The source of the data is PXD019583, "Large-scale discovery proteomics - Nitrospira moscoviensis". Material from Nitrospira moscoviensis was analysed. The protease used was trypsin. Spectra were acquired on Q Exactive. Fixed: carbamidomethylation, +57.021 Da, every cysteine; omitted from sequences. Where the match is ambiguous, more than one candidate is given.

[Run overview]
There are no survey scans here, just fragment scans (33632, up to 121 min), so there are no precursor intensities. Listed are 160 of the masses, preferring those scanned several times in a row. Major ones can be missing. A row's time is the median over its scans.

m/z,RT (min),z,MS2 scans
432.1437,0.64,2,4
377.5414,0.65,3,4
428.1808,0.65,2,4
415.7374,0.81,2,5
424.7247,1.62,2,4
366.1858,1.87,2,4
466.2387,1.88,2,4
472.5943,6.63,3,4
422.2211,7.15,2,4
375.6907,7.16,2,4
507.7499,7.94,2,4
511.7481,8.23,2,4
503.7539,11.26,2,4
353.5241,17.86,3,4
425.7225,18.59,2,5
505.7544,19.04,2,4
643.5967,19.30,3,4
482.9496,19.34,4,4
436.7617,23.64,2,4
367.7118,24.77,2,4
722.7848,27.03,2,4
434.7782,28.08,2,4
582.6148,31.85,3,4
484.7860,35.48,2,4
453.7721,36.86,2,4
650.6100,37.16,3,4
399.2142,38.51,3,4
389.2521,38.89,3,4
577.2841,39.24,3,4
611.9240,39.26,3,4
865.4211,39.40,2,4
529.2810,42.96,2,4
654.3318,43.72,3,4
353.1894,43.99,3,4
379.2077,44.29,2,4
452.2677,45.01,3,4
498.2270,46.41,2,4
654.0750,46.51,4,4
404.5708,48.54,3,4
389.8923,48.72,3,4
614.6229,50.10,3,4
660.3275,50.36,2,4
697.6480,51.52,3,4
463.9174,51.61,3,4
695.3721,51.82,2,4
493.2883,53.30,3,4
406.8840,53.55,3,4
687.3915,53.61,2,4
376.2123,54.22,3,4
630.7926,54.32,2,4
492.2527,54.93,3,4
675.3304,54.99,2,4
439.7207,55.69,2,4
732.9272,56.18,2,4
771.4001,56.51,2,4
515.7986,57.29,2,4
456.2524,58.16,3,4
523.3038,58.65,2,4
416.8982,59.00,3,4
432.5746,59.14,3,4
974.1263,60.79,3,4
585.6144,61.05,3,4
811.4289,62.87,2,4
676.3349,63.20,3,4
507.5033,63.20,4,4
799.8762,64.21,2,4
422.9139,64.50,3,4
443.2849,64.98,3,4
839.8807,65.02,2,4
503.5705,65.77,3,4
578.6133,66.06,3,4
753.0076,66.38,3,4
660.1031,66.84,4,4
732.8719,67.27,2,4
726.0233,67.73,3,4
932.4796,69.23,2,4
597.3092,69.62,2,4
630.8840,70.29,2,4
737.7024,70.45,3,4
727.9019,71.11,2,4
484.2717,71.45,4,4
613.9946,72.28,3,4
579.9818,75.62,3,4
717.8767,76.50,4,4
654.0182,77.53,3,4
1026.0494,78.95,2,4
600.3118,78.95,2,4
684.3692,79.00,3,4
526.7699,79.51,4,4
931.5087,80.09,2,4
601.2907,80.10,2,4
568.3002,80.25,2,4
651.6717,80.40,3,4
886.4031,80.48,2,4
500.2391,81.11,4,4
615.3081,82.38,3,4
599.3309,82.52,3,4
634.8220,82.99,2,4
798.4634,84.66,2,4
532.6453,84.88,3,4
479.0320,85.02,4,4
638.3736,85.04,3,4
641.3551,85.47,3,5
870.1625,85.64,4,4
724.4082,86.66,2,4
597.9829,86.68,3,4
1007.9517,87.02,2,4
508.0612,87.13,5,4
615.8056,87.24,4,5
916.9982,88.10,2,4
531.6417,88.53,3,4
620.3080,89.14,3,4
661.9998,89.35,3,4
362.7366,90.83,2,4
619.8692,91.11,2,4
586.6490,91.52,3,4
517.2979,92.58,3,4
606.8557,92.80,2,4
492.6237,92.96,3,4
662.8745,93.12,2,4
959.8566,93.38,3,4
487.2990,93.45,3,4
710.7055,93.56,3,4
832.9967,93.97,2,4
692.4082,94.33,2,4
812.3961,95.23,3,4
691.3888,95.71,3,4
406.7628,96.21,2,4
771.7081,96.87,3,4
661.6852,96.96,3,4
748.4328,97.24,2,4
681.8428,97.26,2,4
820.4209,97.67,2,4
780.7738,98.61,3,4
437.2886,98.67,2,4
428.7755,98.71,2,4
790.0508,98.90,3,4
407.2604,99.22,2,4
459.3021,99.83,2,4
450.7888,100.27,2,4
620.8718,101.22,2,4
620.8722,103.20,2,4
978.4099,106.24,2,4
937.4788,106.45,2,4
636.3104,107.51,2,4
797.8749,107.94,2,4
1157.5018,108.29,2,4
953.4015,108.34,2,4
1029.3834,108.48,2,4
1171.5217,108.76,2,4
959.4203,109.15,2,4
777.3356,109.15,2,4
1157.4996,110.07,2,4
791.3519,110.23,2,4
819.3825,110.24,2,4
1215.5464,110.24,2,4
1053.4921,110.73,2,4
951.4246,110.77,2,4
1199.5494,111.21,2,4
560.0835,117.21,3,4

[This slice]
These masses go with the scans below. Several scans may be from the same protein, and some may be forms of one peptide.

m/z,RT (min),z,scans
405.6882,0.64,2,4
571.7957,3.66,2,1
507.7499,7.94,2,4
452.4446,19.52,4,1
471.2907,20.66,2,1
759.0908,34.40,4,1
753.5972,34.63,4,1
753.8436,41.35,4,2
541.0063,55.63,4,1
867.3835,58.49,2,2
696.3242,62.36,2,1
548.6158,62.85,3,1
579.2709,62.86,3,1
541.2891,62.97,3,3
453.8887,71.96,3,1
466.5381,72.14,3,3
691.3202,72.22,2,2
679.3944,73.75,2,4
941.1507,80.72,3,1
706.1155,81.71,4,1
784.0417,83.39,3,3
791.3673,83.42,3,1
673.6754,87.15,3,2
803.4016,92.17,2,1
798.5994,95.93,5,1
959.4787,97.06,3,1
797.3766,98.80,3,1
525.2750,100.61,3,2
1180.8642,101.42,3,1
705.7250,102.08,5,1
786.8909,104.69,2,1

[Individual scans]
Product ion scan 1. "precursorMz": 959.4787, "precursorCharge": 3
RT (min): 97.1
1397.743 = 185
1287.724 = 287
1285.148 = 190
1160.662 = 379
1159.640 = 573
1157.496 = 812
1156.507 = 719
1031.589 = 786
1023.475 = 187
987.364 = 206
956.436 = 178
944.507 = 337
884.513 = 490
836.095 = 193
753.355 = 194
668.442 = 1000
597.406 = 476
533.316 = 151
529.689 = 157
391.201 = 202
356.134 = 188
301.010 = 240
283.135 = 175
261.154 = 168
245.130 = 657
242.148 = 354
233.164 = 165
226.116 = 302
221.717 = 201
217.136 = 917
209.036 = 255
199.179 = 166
Sequence: IMVDENM[Oxidation]HDIDFLKQFTDAPILVR
Conf.: fairly confident
Other contenders: none close
Annotated peaks: 668.442 (y6+); 217.136 (a2+); 1031.589 (y9+); 245.130 (b2+); 1159.640 (y10+); 884.513 (y8+); 597.406 (y5+); 1287.724 (y11+)

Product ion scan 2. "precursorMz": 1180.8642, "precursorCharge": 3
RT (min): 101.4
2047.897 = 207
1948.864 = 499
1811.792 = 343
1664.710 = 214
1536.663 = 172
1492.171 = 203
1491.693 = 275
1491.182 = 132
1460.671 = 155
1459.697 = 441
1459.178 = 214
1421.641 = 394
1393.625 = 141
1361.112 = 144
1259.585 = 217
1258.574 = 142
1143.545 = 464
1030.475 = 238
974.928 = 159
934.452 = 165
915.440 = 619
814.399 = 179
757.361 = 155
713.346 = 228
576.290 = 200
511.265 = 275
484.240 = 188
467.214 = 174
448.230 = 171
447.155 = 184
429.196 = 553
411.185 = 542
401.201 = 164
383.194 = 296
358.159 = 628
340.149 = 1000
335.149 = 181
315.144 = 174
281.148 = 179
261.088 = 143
Sequence: EIDAMPVWQM[Oxidation]YLVHFQDYDLDTTHQICR
Conf.: confident
Other contenders: none close
Annotated peaks: 340.149 (b3-H2O+); 358.159 (b3+); 915.440 (y7+); 429.196 (b4+); 411.185 (b4-H2O+); 1948.864 (y15+); 1143.545 (y9+); 1421.641 (y11+); 1811.792 (y14+); 511.265 (int. PVWQ); 1491.693 (y23++ 13C); 1030.475 (y8+); 713.346 (y5+); 1259.585 (y10+ 13C); 1459.178 (y23-CH4SO++); 1664.710 (y13+); 2047.897 (y16+); 576.290 (y4+); 335.149 (y2+); 814.399 (y6+); 315.144 (int. WQ); 1536.663 (y12+); 448.230 (y3+); 401.201 (a4+); 974.928 (y15++); 1258.574 (y10+); 1491.182 (y23++)

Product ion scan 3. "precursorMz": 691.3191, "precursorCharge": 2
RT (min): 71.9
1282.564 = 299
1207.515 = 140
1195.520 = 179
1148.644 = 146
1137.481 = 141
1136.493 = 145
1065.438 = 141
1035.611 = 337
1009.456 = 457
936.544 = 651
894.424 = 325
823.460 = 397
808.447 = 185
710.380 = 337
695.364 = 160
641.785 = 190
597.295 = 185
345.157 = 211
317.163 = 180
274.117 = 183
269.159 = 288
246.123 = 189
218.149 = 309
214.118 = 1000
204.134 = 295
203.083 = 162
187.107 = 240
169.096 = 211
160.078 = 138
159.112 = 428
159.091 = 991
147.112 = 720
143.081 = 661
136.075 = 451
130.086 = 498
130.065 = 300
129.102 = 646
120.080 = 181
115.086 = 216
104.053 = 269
Sequence: VSWDTAFTYAAK + a sodium ion in place of a proton (+21.982 Da) (site open)
Conf.: tentative
Other contenders: none close
Annotated peaks: 159.091 (imm. W); 147.112 (y1+); 129.102 (y1-H2O+); 130.086 (y1-NH3+); 1009.456 (y9+); 136.075 (imm. Y); 159.112 (a2+); 218.149 (y2+); 1282.564 (y11+); 187.107 (b2+); 169.096 (b2-H2O+); 641.785 (y11++); 120.080 (imm. F)

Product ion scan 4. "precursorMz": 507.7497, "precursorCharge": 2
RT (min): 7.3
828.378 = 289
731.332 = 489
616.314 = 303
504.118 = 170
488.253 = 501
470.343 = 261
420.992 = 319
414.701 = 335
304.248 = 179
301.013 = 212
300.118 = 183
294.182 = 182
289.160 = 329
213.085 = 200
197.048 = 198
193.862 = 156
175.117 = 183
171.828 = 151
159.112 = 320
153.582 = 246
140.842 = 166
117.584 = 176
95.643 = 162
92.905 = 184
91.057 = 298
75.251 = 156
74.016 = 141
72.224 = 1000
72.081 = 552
Sequence: VSPDQAQGGR
Conf.: confident
Other contenders: none close
Annotated peaks: 72.081 (imm. V); 488.253 (y5+); 731.332 (y7+); 414.701 (y8++); 289.160 (y3+); 159.112 (a2+); 616.314 (y6+); 828.378 (y8+); 175.117 (y1+); 300.118 (int. SPD)

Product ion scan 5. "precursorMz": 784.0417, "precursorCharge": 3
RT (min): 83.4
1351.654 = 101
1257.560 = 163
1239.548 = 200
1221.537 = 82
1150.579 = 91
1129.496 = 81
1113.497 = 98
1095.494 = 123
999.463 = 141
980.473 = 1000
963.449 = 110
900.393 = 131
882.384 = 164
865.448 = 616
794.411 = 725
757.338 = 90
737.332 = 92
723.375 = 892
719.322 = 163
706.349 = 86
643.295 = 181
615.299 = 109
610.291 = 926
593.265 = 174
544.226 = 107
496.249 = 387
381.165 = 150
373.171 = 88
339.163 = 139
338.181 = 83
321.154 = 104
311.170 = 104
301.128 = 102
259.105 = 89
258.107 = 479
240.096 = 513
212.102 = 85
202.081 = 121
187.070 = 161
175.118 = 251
Sequence: EQVGWHYVNSGIDAALNGTYR
Conf.: confident
Other contenders: none close
Annotated peaks: 980.473 (y9+); 610.291 (y5+); 723.375 (y6+); 794.411 (y7+); 865.448 (y8+); 240.096 (b2-H2O+); 258.107 (b2+); 496.249 (y4+); 175.118 (y1+); 1239.548 (b11-H2O+); 593.265 (y5-NH3+); 882.384 (b7-H2O+); 719.322 (b6-H2O+); 1257.560 (b11+); 187.070 (int. DA); 381.165 (int. GWH); 999.463 (b8+); 339.163 (b3-H2O+); 900.393 (b7+); 1095.494 (b9-H2O+); 202.081 (int. NS); 963.449 (y9-NH3+); 544.226 (int. GWHY); 321.154 (y2-NH3+); 301.128 (int. HY); 1351.654 (y13+); 1113.497 (b9+); 737.332 (b6+); 1150.579 (y11+); 259.105 (int. NSG); 373.171 (int. SGID); 706.349 (y6-NH3+); 338.181 (y2+)

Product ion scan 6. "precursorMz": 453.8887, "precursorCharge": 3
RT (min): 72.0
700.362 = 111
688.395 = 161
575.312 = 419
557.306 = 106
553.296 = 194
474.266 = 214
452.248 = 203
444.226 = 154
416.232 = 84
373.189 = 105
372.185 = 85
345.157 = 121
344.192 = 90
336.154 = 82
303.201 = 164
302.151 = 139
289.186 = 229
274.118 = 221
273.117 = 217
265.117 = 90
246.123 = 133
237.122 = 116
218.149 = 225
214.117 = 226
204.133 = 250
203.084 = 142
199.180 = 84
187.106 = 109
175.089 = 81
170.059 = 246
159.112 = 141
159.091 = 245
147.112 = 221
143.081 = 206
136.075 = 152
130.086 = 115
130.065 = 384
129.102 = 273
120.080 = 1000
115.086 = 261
Sequence: VSWDTAFTYAAK
Conf.: confident
Other contenders: none close
Annotated peaks: 120.080 (imm. F); 129.102 (y1-H2O+); 159.091 (imm. W); 289.186 (y3+); 218.149 (y2+); 147.112 (y1+); 452.248 (y4+); 553.296 (y5+); 136.075 (imm. Y); 159.112 (a2+); 130.086 (y1-NH3+); 700.362 (y6+); 187.106 (b2+); 373.189 (b3+); 336.154 (int. TYA)
Apparently also in the isolation window: AAAMVLIITGNVGK/3 at m/z 453.27, with 143.081 (b2+); 204.133 (y2+); 214.117 (b3+); 303.201 (y3+); 345.157 (b4+); 444.226 (b5+); 474.266 (y5+); 557.306 (b6+); 575.312 (y6+); 688.395 (y7+)

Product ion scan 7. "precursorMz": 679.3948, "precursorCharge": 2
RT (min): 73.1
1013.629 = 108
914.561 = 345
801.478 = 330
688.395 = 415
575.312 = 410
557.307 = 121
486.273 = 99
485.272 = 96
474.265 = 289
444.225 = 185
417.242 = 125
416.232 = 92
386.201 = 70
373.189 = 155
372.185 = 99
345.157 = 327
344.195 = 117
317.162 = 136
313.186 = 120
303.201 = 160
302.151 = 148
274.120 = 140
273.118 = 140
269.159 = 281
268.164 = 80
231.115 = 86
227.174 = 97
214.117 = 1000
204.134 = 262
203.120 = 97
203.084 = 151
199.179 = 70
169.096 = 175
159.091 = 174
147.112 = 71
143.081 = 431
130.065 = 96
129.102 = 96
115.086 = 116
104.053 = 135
Sequence: AAAMVLIITGNVGK
Conf.: confident
Other contenders: none close
Annotated peaks: 214.117 (b3+); 143.081 (b2+); 688.395 (y7+); 575.312 (y6+); 914.561 (y9+); 801.478 (y8+); 345.157 (b4+); 474.265 (y5+); 204.134 (y2+); 444.225 (b5+); 303.201 (y3+); 373.189 (int. AAMV); 203.084 (int. AM); 302.151 (int. AMV); 274.120 (int. AAM); 273.118 (int. TGN); 317.162 (a4+); 104.053 (imm. M); 417.242 (y4+); 557.307 (b6+); 115.086 (a2+); 1013.629 (y10+); 372.185 (int. TGNV); 227.174 (int. LI); 203.120 (int. MV-CO); 129.102 (y1-H2O+); 416.232 (a5+); 231.115 (int. MV); 147.112 (y1+); 199.179 (int. LI-CO); 386.201 (int. ITGN)

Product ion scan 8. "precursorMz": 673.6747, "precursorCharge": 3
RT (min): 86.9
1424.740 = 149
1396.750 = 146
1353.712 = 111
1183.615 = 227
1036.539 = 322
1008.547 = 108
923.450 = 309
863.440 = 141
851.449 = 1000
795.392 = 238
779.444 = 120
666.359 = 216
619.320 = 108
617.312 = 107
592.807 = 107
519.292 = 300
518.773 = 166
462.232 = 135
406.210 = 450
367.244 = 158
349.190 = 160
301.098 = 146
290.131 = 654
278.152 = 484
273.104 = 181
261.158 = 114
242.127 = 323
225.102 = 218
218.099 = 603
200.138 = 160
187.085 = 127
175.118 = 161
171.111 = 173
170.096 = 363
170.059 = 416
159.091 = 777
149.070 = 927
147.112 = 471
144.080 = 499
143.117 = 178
Sequence: WMPLRPESDGALFLGAMK
Conf.: fairly confident
Other contenders: none close
Annotated peaks: 851.449 (y16++); 159.091 (imm. W); 290.131 (a2+); 278.152 (y2+); 147.112 (y1+); 406.210 (y4+); 519.292 (y5+); 666.359 (y6+); 349.190 (y3+); 367.244 (int. PLR); 779.444 (y7+)

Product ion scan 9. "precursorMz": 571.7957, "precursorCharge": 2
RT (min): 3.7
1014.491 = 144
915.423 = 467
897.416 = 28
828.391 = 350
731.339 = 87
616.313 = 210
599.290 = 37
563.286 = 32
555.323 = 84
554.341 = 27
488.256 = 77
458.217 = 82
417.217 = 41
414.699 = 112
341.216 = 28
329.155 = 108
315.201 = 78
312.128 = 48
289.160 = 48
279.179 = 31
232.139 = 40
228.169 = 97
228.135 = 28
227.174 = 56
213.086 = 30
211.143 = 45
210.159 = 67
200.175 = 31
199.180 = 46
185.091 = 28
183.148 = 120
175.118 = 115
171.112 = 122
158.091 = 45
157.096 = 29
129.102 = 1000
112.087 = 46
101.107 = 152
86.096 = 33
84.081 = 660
Against scan 4, the neutral mass is about 128.09 Da heavier. Shared peaks include that scan's y1+, y3+, y5+, y6+, y7+, y8+ and y8++.
Sequence: KVSPDQAQGGR
Conf.: confident
Other contenders: none close
Annotated peaks: 84.081 (imm. K-NH3); 915.423 (y9+); 828.391 (y8+); 616.313 (y6+); 101.107 (a1+); 1014.491 (y10+); 175.118 (y1+); 414.699 (y8++); 228.169 (b2+); 731.339 (y7+); 458.217 (y9++); 315.201 (b3+); 488.256 (y5+); 210.159 (b2-H2O+); 289.160 (y3+); 112.087 (imm. R-NH3); 158.091 (y1-NH3+); 211.143 (b2-NH3+); 417.217 (y4+); 232.139 (y2+); 599.290 (y6-NH3+); 563.286 (prec-NH3++); 200.175 (a2+); 213.086 (int. PD); 157.096 (int. SP-CO); 897.416 (y9-H2O+); 185.091 (int. SP)

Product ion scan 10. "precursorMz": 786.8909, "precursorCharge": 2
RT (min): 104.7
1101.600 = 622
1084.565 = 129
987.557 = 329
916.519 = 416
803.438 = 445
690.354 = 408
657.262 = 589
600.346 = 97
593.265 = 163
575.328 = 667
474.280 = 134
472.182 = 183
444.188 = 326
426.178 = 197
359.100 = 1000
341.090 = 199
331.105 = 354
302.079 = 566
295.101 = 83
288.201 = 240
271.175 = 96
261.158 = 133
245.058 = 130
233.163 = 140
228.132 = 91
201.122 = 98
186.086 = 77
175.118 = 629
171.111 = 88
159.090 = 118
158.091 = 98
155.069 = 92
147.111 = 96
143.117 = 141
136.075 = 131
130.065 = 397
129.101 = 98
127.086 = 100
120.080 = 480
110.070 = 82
Sequence: M[Oxidation]N[Ammonia-loss]GGINALLDTWIR
Conf.: leaning
Other contenders: none close
Annotated peaks: 359.100 (b4+); 575.328 (y4+); 175.118 (y1+); 1101.600 (y9+); 657.262 (b7+); 302.079 (b3+); 803.438 (y6+); 916.519 (y7+); 690.354 (y5+); 331.105 (a4+); 987.557 (y8+); 444.188 (a5+); 288.201 (y2+); 341.090 (b4-H2O+); 472.182 (b5+); 593.265 (b7-CH4SO+); 143.117 (int. GI-CO); 474.280 (y3+); 245.058 (b2+); 1084.565 (y9-NH3+); 159.090 (imm. W); 158.091 (y1-NH3+); 271.175 (y2-NH3+); 228.132 (int. IN); 171.111 (int. GI); 295.101 (b4-CH4SO+); 186.086 (int. NA)

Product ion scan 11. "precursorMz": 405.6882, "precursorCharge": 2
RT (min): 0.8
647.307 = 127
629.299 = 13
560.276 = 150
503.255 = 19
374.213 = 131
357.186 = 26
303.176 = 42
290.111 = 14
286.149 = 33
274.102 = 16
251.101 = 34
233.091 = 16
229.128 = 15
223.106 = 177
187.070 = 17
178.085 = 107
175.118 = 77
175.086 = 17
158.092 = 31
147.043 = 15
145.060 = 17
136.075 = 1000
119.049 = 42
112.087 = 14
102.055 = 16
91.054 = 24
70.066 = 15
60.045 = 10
Sequence: YSGEAGAR
Conf.: confident
Other contenders: none close
Annotated peaks: 136.075 (imm. Y); 223.106 (a2+); 560.276 (y6+); 374.213 (y4+); 647.307 (y7+); 175.118 (y1+); 303.176 (y3+); 251.101 (b2+); 286.149 (y3-NH3+); 158.092 (y1-NH3+); 357.186 (y4-NH3+); 503.255 (y5+); 145.060 (int. SG); 187.070 (int. GE); 233.091 (b2-H2O+); 102.055 (imm. E); 274.102 (int. SGE); 229.128 (y2-NH3+); 112.087 (imm. R-NH3); 290.111 (b3-H2O+); 629.299 (y7-H2O+); 60.045 (imm. S)

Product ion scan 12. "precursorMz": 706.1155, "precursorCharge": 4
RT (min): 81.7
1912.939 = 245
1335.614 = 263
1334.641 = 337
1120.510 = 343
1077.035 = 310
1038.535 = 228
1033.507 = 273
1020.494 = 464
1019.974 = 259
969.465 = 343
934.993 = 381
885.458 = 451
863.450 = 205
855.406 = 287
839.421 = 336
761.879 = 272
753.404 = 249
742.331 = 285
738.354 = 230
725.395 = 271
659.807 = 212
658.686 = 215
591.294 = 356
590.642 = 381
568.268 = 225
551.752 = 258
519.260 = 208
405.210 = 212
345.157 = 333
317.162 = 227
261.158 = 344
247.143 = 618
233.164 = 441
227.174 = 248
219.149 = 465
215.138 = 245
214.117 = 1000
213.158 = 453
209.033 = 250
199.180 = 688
Sequence: AAAMVLIITGNVGKFGTGQHTW[Oxidation]AGNYK
Conf.: doubtful
Other contenders: AAAMVLIITGNVGKFGTGQH[Oxidation]TWAGNYK [doubtful]
Same sequence; the site is what is uncertain.
Annotated peaks under the best match: 214.117 (b3+); 969.465 (y18++); 1120.510 (y9+); 345.157 (b4+); 855.406 (y7+); 1335.614 (y12+); 1019.974 (y19++); 551.752 (y9-H2O++); 317.162 (a4+)

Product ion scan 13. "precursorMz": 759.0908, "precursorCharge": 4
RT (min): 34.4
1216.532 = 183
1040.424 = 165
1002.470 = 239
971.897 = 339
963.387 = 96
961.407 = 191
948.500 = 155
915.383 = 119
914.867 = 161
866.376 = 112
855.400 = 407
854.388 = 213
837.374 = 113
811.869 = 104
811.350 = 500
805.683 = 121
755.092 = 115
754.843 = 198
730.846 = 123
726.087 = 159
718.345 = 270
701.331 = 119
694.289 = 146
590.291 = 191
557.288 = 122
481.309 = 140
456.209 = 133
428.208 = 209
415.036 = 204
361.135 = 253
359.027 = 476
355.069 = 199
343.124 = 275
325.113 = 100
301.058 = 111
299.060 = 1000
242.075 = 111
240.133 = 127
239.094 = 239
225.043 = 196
Sequence: DSGTIKPAAIHNGEGTCHYFHQTENAR with a sodium ion in place of a proton (+21.982 Da); the site is not settled
Conf.: tentative
Other contenders: none close
Annotated peaks: 811.350 (y21+++); 855.400 (y7+); 971.897 (y16++); 343.124 (b4-H2O+); 718.345 (y6+); 361.135 (b4+); 1002.470 (y8+); 428.208 (y7++); 754.843 (prec-NH3++++); 590.291 (y5+); 1216.532 (y21++); 1040.424 (y17++); 914.867 (y15++); 456.209 (b5-H2O+); 240.133 (int. PAA); 701.331 (y6-NH3+); 755.092 (prec-NH3++++ 13C); 866.376 (b17++); 242.075 (b3-H2O+); 963.387 (y16-NH3++)

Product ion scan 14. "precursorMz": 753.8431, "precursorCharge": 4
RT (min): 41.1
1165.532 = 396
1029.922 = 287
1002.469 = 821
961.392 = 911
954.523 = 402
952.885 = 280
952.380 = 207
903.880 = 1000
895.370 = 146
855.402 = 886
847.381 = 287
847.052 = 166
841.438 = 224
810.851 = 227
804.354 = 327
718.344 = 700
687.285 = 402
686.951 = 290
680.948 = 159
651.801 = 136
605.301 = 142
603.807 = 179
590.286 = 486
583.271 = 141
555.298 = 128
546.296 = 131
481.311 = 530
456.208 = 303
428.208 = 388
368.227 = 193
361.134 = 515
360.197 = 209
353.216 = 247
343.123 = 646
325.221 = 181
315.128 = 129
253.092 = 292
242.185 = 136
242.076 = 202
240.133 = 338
Sequence: DSGTIKPAAIHN[Deamidated]GEGTCHYFHQTENAR
Conf.: confident
Other contenders: none close
Annotated peaks: 903.880 (y15++); 961.392 (y16++); 855.402 (y7+); 1002.469 (y8+); 718.344 (y6+); 343.123 (b4-H2O+); 361.134 (b4+); 590.286 (y5+); 954.523 (b10+); 687.285 (y17+++ 13C); 1165.532 (y9+); 428.208 (y7++); 240.133 (int. PAA); 804.354 (y21+++); 456.208 (b5-H2O+); 253.092 (int. HN[Deamidated]); 686.951 (y17+++); 1029.922 (y17++); 847.381 (b17-NH3++); 952.885 (y16-NH3++); 353.216 (int. PAAI); 810.851 (y13++); 841.438 (b9+); 360.197 (y3+); 952.380 (y16-H2O++); 242.076 (b3-H2O+); 368.227 (int. KPAA); 603.807 (b12++); 847.052 (y22+++); 895.370 (y15-NH3++); 605.301 (int. PAAIHN[Deamidated]); 583.271 (y9++); 242.185 (int. IK); 651.801 (y10++); 546.296 (b11++); 315.128 (int. ENA)

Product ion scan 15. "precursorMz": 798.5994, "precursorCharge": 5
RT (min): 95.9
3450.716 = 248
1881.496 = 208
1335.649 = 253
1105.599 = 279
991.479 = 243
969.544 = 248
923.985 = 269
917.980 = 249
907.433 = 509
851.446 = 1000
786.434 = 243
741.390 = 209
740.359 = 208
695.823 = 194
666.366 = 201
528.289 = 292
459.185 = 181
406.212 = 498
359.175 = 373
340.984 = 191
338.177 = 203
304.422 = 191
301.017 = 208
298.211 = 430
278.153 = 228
Sequence: VVVITPEYNPTAYRADYWM[Oxidation]PLRPESDGALFLGAMK at M+2
Conf.: tentative
Other contenders: none close
Annotated peaks: 851.446 (y16++); 406.212 (y4+); 298.211 (b3+); 1335.649 (y13+); 3450.716 (b30-H2O+); 991.479 (y26+++); 278.153 (y2+); 666.366 (y6+)

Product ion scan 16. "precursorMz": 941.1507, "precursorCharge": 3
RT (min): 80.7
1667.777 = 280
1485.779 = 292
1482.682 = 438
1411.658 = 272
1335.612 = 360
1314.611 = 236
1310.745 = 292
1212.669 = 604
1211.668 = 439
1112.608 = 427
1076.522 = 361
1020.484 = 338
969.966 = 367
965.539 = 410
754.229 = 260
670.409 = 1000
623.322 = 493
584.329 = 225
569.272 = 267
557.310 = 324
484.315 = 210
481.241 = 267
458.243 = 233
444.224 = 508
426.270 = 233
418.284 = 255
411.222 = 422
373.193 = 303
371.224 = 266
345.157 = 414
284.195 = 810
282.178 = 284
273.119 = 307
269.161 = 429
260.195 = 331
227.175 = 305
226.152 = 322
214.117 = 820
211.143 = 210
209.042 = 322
Sequence: AAAMVLIITGNVGKFGTGQHTW[Oxidation]AGNYK
Conf.: doubtful
Other contenders: none close
Annotated peaks: 214.117 (b3+); 1212.669 (b13+ 13C); 444.224 (b5+); 1211.668 (b13+); 1482.682 (y13+); 345.157 (b4+); 1076.522 (y20++); 1335.612 (y12+); 557.310 (b6+); 273.119 (int. TGN); 1667.777 (y15+); 481.241 (y4+)

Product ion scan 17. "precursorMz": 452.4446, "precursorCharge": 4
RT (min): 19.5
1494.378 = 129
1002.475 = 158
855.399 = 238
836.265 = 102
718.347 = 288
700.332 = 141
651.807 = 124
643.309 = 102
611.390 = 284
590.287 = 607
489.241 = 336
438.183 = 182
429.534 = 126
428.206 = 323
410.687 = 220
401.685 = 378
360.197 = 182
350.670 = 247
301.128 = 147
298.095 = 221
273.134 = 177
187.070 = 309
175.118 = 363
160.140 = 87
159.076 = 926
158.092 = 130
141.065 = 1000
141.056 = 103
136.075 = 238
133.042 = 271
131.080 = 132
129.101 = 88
Against scan 14, this peptide measures about 1205.59 Da lighter. The peaks in common include that scan's y3+, y5+, y6+, y7+, y7++, y8+ and y10++.
Sequence: GEGTCHYFHQTENAR
Conf.: confident
Other contenders: none close
Annotated peaks: 159.076 (a2+); 590.287 (y5+); 175.118 (y1+); 489.241 (y4+); 428.206 (y7++); 187.070 (b2+); 718.347 (y6+); 133.042 (imm. C(cam)); 350.670 (y6-H2O++); 855.399 (y7+); 136.075 (imm. Y); 298.095 (int. CH); 360.197 (y3+); 273.134 (int. HY-CO); 1002.475 (y8+); 301.128 (int. HY); 700.332 (y6-H2O+); 158.092 (y1-NH3+); 651.807 (y10++)

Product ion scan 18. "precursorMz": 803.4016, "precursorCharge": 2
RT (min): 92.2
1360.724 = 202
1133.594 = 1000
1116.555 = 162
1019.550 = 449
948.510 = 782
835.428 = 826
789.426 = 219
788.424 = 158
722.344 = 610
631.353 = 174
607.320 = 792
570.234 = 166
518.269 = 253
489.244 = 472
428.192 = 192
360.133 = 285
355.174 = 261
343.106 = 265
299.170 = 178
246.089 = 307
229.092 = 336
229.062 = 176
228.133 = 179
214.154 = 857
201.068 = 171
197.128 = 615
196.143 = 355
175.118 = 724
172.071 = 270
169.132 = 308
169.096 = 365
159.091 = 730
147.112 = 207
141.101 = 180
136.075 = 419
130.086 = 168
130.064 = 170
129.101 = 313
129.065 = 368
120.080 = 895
Sequence: MNGGINALLDTW[Dioxidation]IR
Conf.: fairly confident
Other contenders: none close
Annotated peaks: 1133.594 (y9+); 835.428 (y6+); 607.320 (y4+); 948.510 (y7+); 159.091 (imm. W); 175.118 (y1+); 722.344 (y5+); 489.244 (y3-NH3+); 1019.550 (y8+); 229.092 (int. NGG); 246.089 (b2+); 360.133 (b4+); 172.071 (int. NG); 343.106 (b4-NH3+); 1360.724 (y12+); 228.133 (int. IN); 299.170 (int. INA); 229.062 (b2-NH3+); 570.234 (b6-NH3+); 1116.555 (y9-NH3+)

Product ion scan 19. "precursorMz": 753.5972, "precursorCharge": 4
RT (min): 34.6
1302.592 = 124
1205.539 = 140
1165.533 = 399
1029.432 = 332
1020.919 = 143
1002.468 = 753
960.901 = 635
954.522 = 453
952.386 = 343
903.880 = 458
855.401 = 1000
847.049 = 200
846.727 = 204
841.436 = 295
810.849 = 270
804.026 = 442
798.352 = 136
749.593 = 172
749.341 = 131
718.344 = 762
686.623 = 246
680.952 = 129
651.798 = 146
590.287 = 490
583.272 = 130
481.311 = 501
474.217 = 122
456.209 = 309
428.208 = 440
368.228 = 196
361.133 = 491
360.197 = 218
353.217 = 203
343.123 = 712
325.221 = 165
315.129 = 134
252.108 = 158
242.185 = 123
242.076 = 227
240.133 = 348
Against scan 14, the neutral mass is about 0.98 Da lighter. The peaks in common include scan 14's y7+, y7++, y8+, y9+, y9++, y10++, y13++ and y15++. Moved by the same mass, divided by the ion's charge: scan 14's y16++ to 960.901, y17++ to 1029.432, y17+++ to 686.623, y21+++ to 804.026, y22+++ to 846.727.
Sequence: DSGTIKPAAIHNGEGTCHYFHQTENAR
Conf.: confident
Other contenders: none close
Annotated peaks: 855.401 (y7+); 718.344 (y6+); 1002.468 (y8+); 343.123 (b4-H2O+); 960.901 (y16++); 361.133 (b4+); 590.287 (y5+); 903.880 (y15++); 954.522 (b10+); 804.026 (y21+++); 428.208 (y7++); 1165.533 (y9+); 240.133 (int. PAA); 952.386 (y16-NH3++); 1029.432 (y17++); 456.209 (b5-H2O+); 841.436 (b9+); 810.849 (y13++); 686.623 (y17+++); 242.076 (b3-H2O+); 360.197 (y3+); 846.727 (y22+++); 353.217 (int. PAAI); 368.228 (int. KPAA); 749.593 (prec-NH3++++ 13C); 252.108 (int. HN); 651.798 (y10++); 1020.919 (y17-NH3++); 1205.539 (y21++); 315.129 (int. ENA); 749.341 (prec-NH3++++); 583.272 (y9++); 1302.592 (y10+); 242.185 (int. IK); 474.217 (b5+)

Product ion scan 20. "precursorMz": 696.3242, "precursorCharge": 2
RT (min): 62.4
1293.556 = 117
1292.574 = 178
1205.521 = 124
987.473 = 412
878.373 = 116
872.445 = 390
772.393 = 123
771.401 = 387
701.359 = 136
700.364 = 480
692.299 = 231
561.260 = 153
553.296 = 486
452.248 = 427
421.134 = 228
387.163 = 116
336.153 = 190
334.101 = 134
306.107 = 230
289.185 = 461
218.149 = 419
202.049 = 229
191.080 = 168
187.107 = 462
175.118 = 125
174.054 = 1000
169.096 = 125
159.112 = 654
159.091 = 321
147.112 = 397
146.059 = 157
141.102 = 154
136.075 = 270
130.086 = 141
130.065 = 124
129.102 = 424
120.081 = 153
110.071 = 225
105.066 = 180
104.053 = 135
Relative to scan 6, this peptide measures about 31.99 Da heavier. Recurring here: that scan's b2+, y1+, y2+, y3+, y4+, y5+ and y6+.
Sequence: VSW[Dioxidation]DTAFTYAAK
Conf.: fairly confident
Other contenders: none close
Annotated peaks: 159.112 (a2+); 553.296 (y5+); 700.364 (y6+); 187.107 (b2+); 289.185 (y3+); 452.248 (y4+); 129.102 (y1-H2O+); 218.149 (y2+); 987.473 (y9+); 147.112 (y1+); 872.445 (y8+); 771.401 (y7+); 159.091 (imm. W); 136.075 (imm. Y); 306.107 (int. SW[Dioxidation]); 421.134 (int. SW[Dioxidation]D); 336.153 (int. TYA); 1292.574 (y11+); 120.081 (imm. F); 130.086 (y1-NH3+); 334.101 (int. W[Dioxidation]D); 169.096 (b2-H2O+); 387.163 (b3-H2O+)

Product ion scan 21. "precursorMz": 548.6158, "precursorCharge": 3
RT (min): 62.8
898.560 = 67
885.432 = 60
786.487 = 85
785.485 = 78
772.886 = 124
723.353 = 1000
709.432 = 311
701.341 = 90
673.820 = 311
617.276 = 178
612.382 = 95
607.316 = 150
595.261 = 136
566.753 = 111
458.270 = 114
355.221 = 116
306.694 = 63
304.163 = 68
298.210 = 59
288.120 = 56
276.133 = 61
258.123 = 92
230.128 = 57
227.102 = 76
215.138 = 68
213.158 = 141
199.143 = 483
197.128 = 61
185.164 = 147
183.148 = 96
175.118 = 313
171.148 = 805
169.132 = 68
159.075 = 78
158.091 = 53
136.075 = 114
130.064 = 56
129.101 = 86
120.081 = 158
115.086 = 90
Sequence: VVVITPEYNPTAYR with a sodium ion in place of a proton (+21.982 Da); the site is not settled
Conf.: fairly confident
Other contenders: none close
Annotated peaks: 723.353 (y12++); 171.148 (a2+); 199.143 (b2+); 175.118 (y1+); 673.820 (y11++); 617.276 (y10++); 607.316 (y5+); 185.164 (int. VI-CO); 213.158 (int. VI); 772.886 (y13++); 136.075 (imm. Y); 566.753 (y9++); 304.163 (y5++); 215.138 (int. IT); 197.128 (int. IT-H2O); 298.210 (b3+); 158.091 (y1-NH3+)

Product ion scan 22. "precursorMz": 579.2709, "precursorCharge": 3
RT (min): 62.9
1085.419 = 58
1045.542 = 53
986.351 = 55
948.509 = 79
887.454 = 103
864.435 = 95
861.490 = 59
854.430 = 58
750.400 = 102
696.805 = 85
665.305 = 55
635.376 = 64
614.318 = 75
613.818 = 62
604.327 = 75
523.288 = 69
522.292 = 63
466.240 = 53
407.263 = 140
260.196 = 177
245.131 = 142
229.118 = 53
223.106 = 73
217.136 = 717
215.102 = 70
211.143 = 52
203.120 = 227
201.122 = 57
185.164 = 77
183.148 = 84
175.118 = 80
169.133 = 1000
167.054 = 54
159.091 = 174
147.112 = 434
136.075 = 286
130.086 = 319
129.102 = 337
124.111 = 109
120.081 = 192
Sequence: IMVDENM[Oxidation]HDIDFLK
Conf.: confident
Other contenders: none close
Annotated peaks: 217.136 (a2+); 147.112 (y1+); 129.102 (y1-H2O+); 130.086 (y1-NH3+); 120.081 (imm. F); 260.196 (y2+); 245.131 (b2+); 407.263 (y3+); 887.454 (y7+); 750.400 (y6+); 696.805 (y11++); 215.102 (int. VD); 635.376 (y5+); 522.292 (y4+); 201.122 (int. DI-CO); 229.118 (int. DI)

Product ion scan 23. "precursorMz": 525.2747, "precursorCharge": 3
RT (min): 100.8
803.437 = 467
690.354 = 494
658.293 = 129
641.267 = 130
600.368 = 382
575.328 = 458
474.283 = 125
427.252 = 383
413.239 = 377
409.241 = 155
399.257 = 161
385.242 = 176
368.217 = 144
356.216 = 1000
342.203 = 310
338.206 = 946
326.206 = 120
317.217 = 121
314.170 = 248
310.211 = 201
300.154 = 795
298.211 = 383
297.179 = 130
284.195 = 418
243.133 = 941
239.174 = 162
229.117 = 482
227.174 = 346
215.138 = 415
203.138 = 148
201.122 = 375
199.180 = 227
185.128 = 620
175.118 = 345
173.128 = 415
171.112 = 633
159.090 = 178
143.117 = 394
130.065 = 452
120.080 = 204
Against scan 18, the neutral mass is about 31.99 Da lighter. Shared peaks include that scan's y1+. Moved by the same mass: scan 18's y4+ to 575.328, y5+ to 690.354, y6+ to 803.437.
Sequence: MNGGINALLDTWIR
Conf.: fairly confident
Other contenders: none close
Annotated peaks: 690.354 (y5+); 803.437 (y6+); 575.328 (y4+); 175.118 (y1+); 159.090 (imm. W); 641.267 (b7-NH3+); 658.293 (b7+); 474.283 (y3+)

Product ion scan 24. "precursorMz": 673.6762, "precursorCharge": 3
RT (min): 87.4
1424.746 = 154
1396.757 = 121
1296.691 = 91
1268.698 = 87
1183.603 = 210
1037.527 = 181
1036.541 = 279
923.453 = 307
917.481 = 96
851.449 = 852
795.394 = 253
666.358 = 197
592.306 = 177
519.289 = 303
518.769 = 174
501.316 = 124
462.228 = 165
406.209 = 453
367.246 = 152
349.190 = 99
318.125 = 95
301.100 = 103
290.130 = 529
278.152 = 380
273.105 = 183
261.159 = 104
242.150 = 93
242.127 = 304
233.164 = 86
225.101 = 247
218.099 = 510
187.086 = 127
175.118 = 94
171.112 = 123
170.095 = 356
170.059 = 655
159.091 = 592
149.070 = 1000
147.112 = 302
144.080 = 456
Same precursor as scan 8 and at about the same time. Shared peaks include scan 8's y1+, y2+, y3+, y4+, y5+, y6+ and y16++.
Sequence: WMPLRPESDGALFLGAMK
Conf.: fairly confident
Other contenders: none close
Annotated peaks: 851.449 (y16++); 159.091 (imm. W); 290.130 (a2+); 406.209 (y4+); 278.152 (y2+); 519.289 (y5+); 147.112 (y1+); 666.358 (y6+); 367.246 (int. PLR); 349.190 (y3+); 318.125 (b2+); 242.150 (int. GAL)

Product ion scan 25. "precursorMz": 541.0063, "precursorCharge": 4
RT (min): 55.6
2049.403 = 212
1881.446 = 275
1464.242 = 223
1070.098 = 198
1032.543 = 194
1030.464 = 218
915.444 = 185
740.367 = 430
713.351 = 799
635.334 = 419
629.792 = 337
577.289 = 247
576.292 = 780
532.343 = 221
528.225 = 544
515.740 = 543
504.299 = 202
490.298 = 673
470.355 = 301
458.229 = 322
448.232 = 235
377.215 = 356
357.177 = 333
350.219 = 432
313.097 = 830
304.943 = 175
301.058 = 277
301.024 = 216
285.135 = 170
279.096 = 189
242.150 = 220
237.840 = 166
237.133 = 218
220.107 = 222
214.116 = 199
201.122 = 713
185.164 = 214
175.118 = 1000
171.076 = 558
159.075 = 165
Against scan 2, this peptide measures about 1379.57 Da lighter. Recurring here: scan 2's y3+, y4+, y5+, y7+ and y8+.
Sequence: LVHFQDYDLDTTHQICR
Conf.: confident
Other contenders: none close
Annotated peaks: 175.118 (y1+); 713.351 (y5+); 576.292 (y4+); 515.740 (y8++); 350.219 (b3+); 740.367 (b6+); 629.792 (y10++); 357.177 (y5++); 458.229 (y7++); 448.232 (y3+); 242.150 (int. QI); 237.133 (int. VH); 1030.464 (y8+); 185.164 (a2+); 279.096 (int. DY); 915.444 (y7+); 285.135 (int. HF)

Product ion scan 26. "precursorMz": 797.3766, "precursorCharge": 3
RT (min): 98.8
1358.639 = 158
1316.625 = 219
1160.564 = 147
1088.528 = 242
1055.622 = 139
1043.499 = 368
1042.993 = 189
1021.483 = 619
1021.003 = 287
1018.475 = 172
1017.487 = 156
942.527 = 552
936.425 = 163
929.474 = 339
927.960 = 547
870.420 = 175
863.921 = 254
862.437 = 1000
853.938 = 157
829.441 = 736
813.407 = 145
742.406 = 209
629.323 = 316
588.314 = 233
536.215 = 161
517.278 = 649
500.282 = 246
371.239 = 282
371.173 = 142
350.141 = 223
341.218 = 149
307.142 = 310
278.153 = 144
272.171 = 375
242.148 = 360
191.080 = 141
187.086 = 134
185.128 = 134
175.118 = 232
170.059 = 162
Sequence: ADYWMPLRPESDGALFLGAMK and a sodium ion in place of a proton (+21.982 Da), position not fixed by the fragments
Conf.: tentative
Other contenders: none close
Annotated peaks: 862.437 (y16++); 1021.483 (b18++); 927.960 (y17++); 242.148 (int. GAL); 1021.003 (y18++); 350.141 (b3+); 936.425 (b16++); 536.215 (b4+); 853.938 (y16-NH3++); 278.153 (y2+)

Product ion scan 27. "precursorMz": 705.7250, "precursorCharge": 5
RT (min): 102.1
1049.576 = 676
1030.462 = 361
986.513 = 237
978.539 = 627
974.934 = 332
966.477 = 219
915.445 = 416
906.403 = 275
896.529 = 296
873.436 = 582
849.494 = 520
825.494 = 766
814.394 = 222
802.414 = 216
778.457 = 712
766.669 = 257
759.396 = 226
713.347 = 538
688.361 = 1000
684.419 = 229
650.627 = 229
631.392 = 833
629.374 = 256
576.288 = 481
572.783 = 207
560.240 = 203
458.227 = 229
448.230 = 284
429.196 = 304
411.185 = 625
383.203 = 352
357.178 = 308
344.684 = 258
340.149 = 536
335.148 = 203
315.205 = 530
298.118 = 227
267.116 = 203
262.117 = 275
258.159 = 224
Against scan 2, this peptide measures about 15.98 Da lighter. The peaks in common include that scan's y2+, y3+, y4+, y5+, y6+, y7+, y8+ and y15++.
Sequence: EIDAMPVWQMYLVHFQDYDLDTTHQICR
Conf.: fairly confident
Other contenders: none close
Annotated peaks: 411.185 (b4-H2O+); 713.347 (y5+); 340.149 (b3-H2O+); 576.288 (y4+); 915.445 (y7+); 1030.462 (y8+); 383.203 (int. PVW); 974.934 (y15++); 357.178 (y5++); 429.196 (b4+); 448.230 (y3+); 906.403 (y14++); 458.227 (y7++); 814.394 (y6+); 560.240 (b5+); 335.148 (y2+)

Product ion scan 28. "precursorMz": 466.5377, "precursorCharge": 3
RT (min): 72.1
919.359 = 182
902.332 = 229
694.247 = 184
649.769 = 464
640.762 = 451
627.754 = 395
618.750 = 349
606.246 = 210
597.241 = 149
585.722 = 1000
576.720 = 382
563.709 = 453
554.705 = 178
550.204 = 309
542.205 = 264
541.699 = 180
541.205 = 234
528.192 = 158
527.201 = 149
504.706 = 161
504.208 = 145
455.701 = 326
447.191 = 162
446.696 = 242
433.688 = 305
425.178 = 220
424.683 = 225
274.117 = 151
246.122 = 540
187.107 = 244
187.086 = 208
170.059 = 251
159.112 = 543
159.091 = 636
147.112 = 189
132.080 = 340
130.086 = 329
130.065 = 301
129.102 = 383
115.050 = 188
Sequence: VSWDTAFTYAAK, carrying a calcium ion in place of two protons (+37.947 Da) at an undetermined site
Conf.: doubtful
Other contenders: none close
Annotated peaks: 159.091 (imm. W); 159.112 (a2+); 649.769 (y11++); 640.762 (y11-H2O++); 129.102 (y1-H2O+); 130.086 (y1-NH3+); 187.107 (b2+); 606.246 (y10++); 147.112 (y1+); 504.706 (y9-NH3++); 597.241 (y10-H2O++); 504.208 (y9-H2O++)

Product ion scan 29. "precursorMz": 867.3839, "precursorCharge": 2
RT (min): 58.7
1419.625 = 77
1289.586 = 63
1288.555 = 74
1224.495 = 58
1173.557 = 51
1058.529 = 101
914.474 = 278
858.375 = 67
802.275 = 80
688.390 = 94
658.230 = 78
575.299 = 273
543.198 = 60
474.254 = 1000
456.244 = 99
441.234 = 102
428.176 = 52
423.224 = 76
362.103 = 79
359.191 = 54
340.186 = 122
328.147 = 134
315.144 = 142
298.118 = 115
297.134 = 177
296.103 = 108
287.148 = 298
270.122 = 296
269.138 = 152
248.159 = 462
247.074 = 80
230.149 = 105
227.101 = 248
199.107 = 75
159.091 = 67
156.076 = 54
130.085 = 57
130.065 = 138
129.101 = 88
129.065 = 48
Sequence: QWMDDGSPELTPETK
Conf.: confident
Other contenders: none close
Annotated peaks: 474.254 (y4+); 248.159 (y2+); 287.148 (a2+); 914.474 (y8+); 575.299 (y5+); 227.101 (int. PE); 297.134 (b2-H2O+); 315.144 (b2+); 328.147 (int. TPE); 340.186 (int. PEL); 298.118 (b2-NH3+); 230.149 (y2-H2O+); 441.234 (int. PELT); 1058.529 (y10+); 456.244 (y4-H2O+); 688.390 (y6+); 129.101 (y1-H2O+); 247.074 (int. MD); 802.275 (b7-H2O+); 362.103 (int. MDD); 658.230 (b5-H2O+); 1419.625 (y13+); 199.107 (int. TP); 159.091 (imm. W); 858.375 (prec-H2O++); 543.198 (b4-H2O+); 130.085 (y1-NH3+); 359.191 (y3-H2O+); 428.176 (b3-H2O+); 1173.557 (y11+)

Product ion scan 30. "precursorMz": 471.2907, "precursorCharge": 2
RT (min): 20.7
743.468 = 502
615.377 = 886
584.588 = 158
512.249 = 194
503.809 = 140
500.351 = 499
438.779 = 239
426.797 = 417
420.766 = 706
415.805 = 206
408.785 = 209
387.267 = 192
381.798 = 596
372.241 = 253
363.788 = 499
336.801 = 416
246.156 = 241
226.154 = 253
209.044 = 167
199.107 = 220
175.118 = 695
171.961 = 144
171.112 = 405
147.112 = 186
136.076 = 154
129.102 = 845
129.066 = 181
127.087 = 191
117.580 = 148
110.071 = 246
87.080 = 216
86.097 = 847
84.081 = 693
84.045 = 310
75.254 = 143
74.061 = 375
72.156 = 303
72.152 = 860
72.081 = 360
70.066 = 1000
Sequence: TPKDLIVR
Conf.: confident
Other contenders: none close
Annotated peaks: 70.066 (imm. P); 615.377 (y5+); 86.097 (imm. L/I); 420.766 (y7++); 175.118 (y1+); 84.081 (imm. K-NH3); 743.468 (y6+); 500.351 (y4+); 171.112 (a2+); 74.061 (a1+); 72.081 (imm. V); 226.154 (int. PK); 372.241 (y6++); 199.107 (b2+); 387.267 (y3+)

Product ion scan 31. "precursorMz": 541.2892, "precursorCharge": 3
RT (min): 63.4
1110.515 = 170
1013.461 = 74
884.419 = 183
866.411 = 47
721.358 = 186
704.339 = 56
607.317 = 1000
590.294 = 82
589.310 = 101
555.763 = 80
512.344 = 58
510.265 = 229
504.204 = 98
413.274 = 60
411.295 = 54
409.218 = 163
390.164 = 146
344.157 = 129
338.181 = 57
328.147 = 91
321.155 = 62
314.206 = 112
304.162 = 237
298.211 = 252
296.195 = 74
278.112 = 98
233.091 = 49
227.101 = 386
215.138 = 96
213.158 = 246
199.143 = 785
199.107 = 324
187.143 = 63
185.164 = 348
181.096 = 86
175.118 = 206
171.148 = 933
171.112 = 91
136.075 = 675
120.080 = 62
Compared with scan 21, the neutral mass is about 21.98 Da lighter. Recurring here: scan 21's b2+, b3+, y1+, y5+ and y5++. Shifted by that mass, divided by the ion's charge: that scan's y9++ to 555.763.
Sequence: VVVITPEYNPTAYR
Conf.: confident
Other contenders: none close
Annotated peaks: 607.317 (y5+); 171.148 (a2+); 199.143 (b2+); 136.075 (imm. Y); 227.101 (int. PE); 185.164 (int. VI-CO); 199.107 (int. TP); 298.211 (b3+); 213.158 (int. VI); 304.162 (y5++); 510.265 (y4+); 175.118 (y1+); 721.358 (y6+); 884.419 (y7+); 1110.515 (y9+); 409.218 (y3+); 390.164 (int. PEY); 314.206 (int. VIT); 589.310 (y5-H2O+); 278.112 (int. YN); 504.204 (int. PEYN); 215.138 (int. IT); 171.112 (int. TP-CO); 328.147 (int. TPE); 181.096 (int. TP-H2O); 590.294 (y5-NH3+); 555.763 (y9++); 296.195 (int. VIT-H2O); 1013.461 (y8+); 187.143 (int. IT-CO); 321.155 (y2-NH3+); 413.274 (int. VVIT); 512.344 (b5+); 338.181 (y2+); 704.339 (y6-NH3+); 411.295 (b4+); 866.411 (y7-H2O+)

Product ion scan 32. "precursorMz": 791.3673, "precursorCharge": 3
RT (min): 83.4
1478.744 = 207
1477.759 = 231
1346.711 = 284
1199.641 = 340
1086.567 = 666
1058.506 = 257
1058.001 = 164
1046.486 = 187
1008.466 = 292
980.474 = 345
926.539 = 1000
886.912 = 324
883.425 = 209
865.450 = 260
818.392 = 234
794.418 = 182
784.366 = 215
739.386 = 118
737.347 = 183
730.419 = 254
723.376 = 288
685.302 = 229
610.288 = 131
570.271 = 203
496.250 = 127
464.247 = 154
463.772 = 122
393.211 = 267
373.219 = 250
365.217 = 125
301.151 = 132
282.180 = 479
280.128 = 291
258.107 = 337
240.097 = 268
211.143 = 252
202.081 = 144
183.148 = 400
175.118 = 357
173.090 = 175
Relative to scan 5, the neutral mass is about 21.98 Da heavier. Recurring here: scan 5's b2+, y1+, y4+, y5+, y6+, y7+ and y8+.
Sequence: EQVGWHYVNSGIDAALNGTYR + a sodium ion in place of a proton (+21.982 Da) (site open)
Conf.: fairly confident
Other contenders: none close
Annotated peaks: 175.118 (y1+); 258.107 (b2+); 886.912 (y16++); 1008.466 (y18++); 723.376 (y6+); 240.097 (b2-H2O+); 865.450 (y8+); 1058.506 (y19++ 13C); 818.392 (y15++); 794.418 (y7+); 1058.001 (y19++); 301.151 (int. VNS); 610.288 (y5+); 496.250 (y4+)

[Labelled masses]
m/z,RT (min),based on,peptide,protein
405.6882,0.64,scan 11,YSGEAGAR,"Putative Nitrite oxidoreductase, alpha subunit (A0A0K2GJY5)"
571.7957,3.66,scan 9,KVSPDQAQGGR,"Putative Nitrite oxidoreductase, alpha subunit (A0A0K2GJY5)"
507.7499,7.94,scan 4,VSPDQAQGGR,"Putative Nitrite oxidoreductase, alpha subunit (A0A0K2GJY5)"
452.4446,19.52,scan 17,GEGTCHYFHQTENAR,"Putative Nitrite oxidoreductase, alpha subunit (A0A0K2GJY5)"
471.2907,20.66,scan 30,TPKDLIVR,"Putative Nitrite oxidoreductase, alpha subunit (A0A0K2GJY5)"
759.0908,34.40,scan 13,DSGTIKPAAIHNGEGTCHYFHQTENAR with a sodium ion in place of a proton (+21.982 Da); the site is not settled (only a guess),"Putative Nitrite oxidoreductase, alpha subunit (A0A0K2GJY5), if the peptide is right"
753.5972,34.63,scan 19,DSGTIKPAAIHNGEGTCHYFHQTENAR,"Putative Nitrite oxidoreductase, alpha subunit (A0A0K2GJY5)"
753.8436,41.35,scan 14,DSGTIKPAAIHN[Deamidated]GEGTCHYFHQTENAR,"Putative Nitrite oxidoreductase, alpha subunit (A0A0K2GJY5)"
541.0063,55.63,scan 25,LVHFQDYDLDTTHQICR,"Putative Nitrite oxidoreductase, alpha subunit (A0A0K2GJY5)"
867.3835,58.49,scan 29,QWMDDGSPELTPETK,"Putative Nitrite oxidoreductase, alpha subunit (A0A0K2GJY5)"
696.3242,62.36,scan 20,VSW[Dioxidation]DTAFTYAAK,"Putative Nitrite oxidoreductase, alpha subunit (A0A0K2GJY5)"
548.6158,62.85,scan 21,"VVVITPEYNPTAYR and a sodium ion in place of a proton (+21.982 Da), position not fixed by the fragments","Putative Nitrite oxidoreductase, alpha subunit (A0A0K2GJY5)"
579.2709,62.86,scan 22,IMVDENM[Oxidation]HDIDFLK,"Putative Nitrite oxidoreductase, alpha subunit (A0A0K2GJY5)"
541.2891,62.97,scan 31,VVVITPEYNPTAYR,"Putative Nitrite oxidoreductase, alpha subunit (A0A0K2GJY5)"
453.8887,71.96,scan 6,VSWDTAFTYAAK,"Putative Nitrite oxidoreductase, alpha subunit (A0A0K2GJY5)"
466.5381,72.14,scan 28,"VSWDTAFTYAAK, carrying a calcium ion in place of two protons (+37.947 Da) at an undetermined site (only a guess)","Putative Nitrite oxidoreductase, alpha subunit (A0A0K2GJY5), if the peptide is right"
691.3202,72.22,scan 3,"VSWDTAFTYAAK plus a sodium ion in place of a proton (+21.982 Da), site not determined (only a guess)","Putative Nitrite oxidoreductase, alpha subunit (A0A0K2GJY5), if the peptide is right"
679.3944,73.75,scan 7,AAAMVLIITGNVGK,"Putative Nitrite oxidoreductase, alpha subunit (A0A0K2GJY5)"
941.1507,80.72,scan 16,AAAMVLIITGNVGKFGTGQHTW[Oxidation]AGNYK (only a guess),"Putative Nitrite oxidoreductase, alpha subunit (A0A0K2GJY5), if the peptide is right"
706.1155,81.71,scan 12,AAAMVLIITGNVGKFGTGQHTW[Oxidation]AGNYK (only a guess),"Putative Nitrite oxidoreductase, alpha subunit (A0A0K2GJY5), if the peptide is right"
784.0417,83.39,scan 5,EQVGWHYVNSGIDAALNGTYR,"Putative Nitrite oxidoreductase, alpha subunit (A0A0K2GJY5)"
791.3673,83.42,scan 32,"EQVGWHYVNSGIDAALNGTYR and a sodium ion in place of a proton (+21.982 Da), position not fixed by the fragments","Putative Nitrite oxidoreductase, alpha subunit (A0A0K2GJY5)"
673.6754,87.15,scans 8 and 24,WMPLRPESDGALFLGAMK,"Putative Nitrite oxidoreductase, alpha subunit (A0A0K2GJY5)"
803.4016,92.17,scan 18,MNGGINALLDTW[Dioxidation]IR,"Putative Nitrite oxidoreductase, alpha subunit (A0A0K2GJY5)"
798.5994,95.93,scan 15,VVVITPEYNPTAYRADYWM[Oxidation]PLRPESDGALFLGAMK at M+2 (uncertain),"Putative Nitrite oxidoreductase, alpha subunit (A0A0K2GJY5), if the peptide is right"
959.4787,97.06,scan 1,IMVDENM[Oxidation]HDIDFLKQFTDAPILVR,"Putative Nitrite oxidoreductase, alpha subunit (A0A0K2GJY5)"
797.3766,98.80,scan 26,"ADYWMPLRPESDGALFLGAMK, carrying a sodium ion in place of a proton (+21.982 Da) at an undetermined site (only a guess)","Putative Nitrite oxidoreductase, alpha subunit (A0A0K2GJY5), if the peptide is right"
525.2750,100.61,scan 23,MNGGINALLDTWIR,"Putative Nitrite oxidoreductase, alpha subunit (A0A0K2GJY5)"
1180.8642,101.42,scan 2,EIDAMPVWQM[Oxidation]YLVHFQDYDLDTTHQICR,"Putative Nitrite oxidoreductase, alpha subunit (A0A0K2GJY5)"
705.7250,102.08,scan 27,EIDAMPVWQMYLVHFQDYDLDTTHQICR,"Putative Nitrite oxidoreductase, alpha subunit (A0A0K2GJY5)"
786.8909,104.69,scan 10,M[Oxidation]N[Ammonia-loss]GGINALLDTWIR (uncertain),"Putative Nitrite oxidoreductase, alpha subunit (A0A0K2GJY5), if the peptide is right"

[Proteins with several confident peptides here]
- Scans 1, 2, 4, 5, 6, 7, 8, 9, 11, 14, 17, 18, 19, 20, 21, 22, 23, 24, 25, 27, 29, 30, 31 and 32: 17 peptides of Putative Nitrite oxidoreductase, alpha subunit (NITMOv2_4538, A0A0K2GJY5). These scans cover residues 142-156, 172-183, 192-199, 242-266, 331-344, 348-389, 448-468, 476-511 and 515-555 of its 1145 residues. Scans 3, 10, 12, 13, 15, 16, 26 and 28 may belong here too.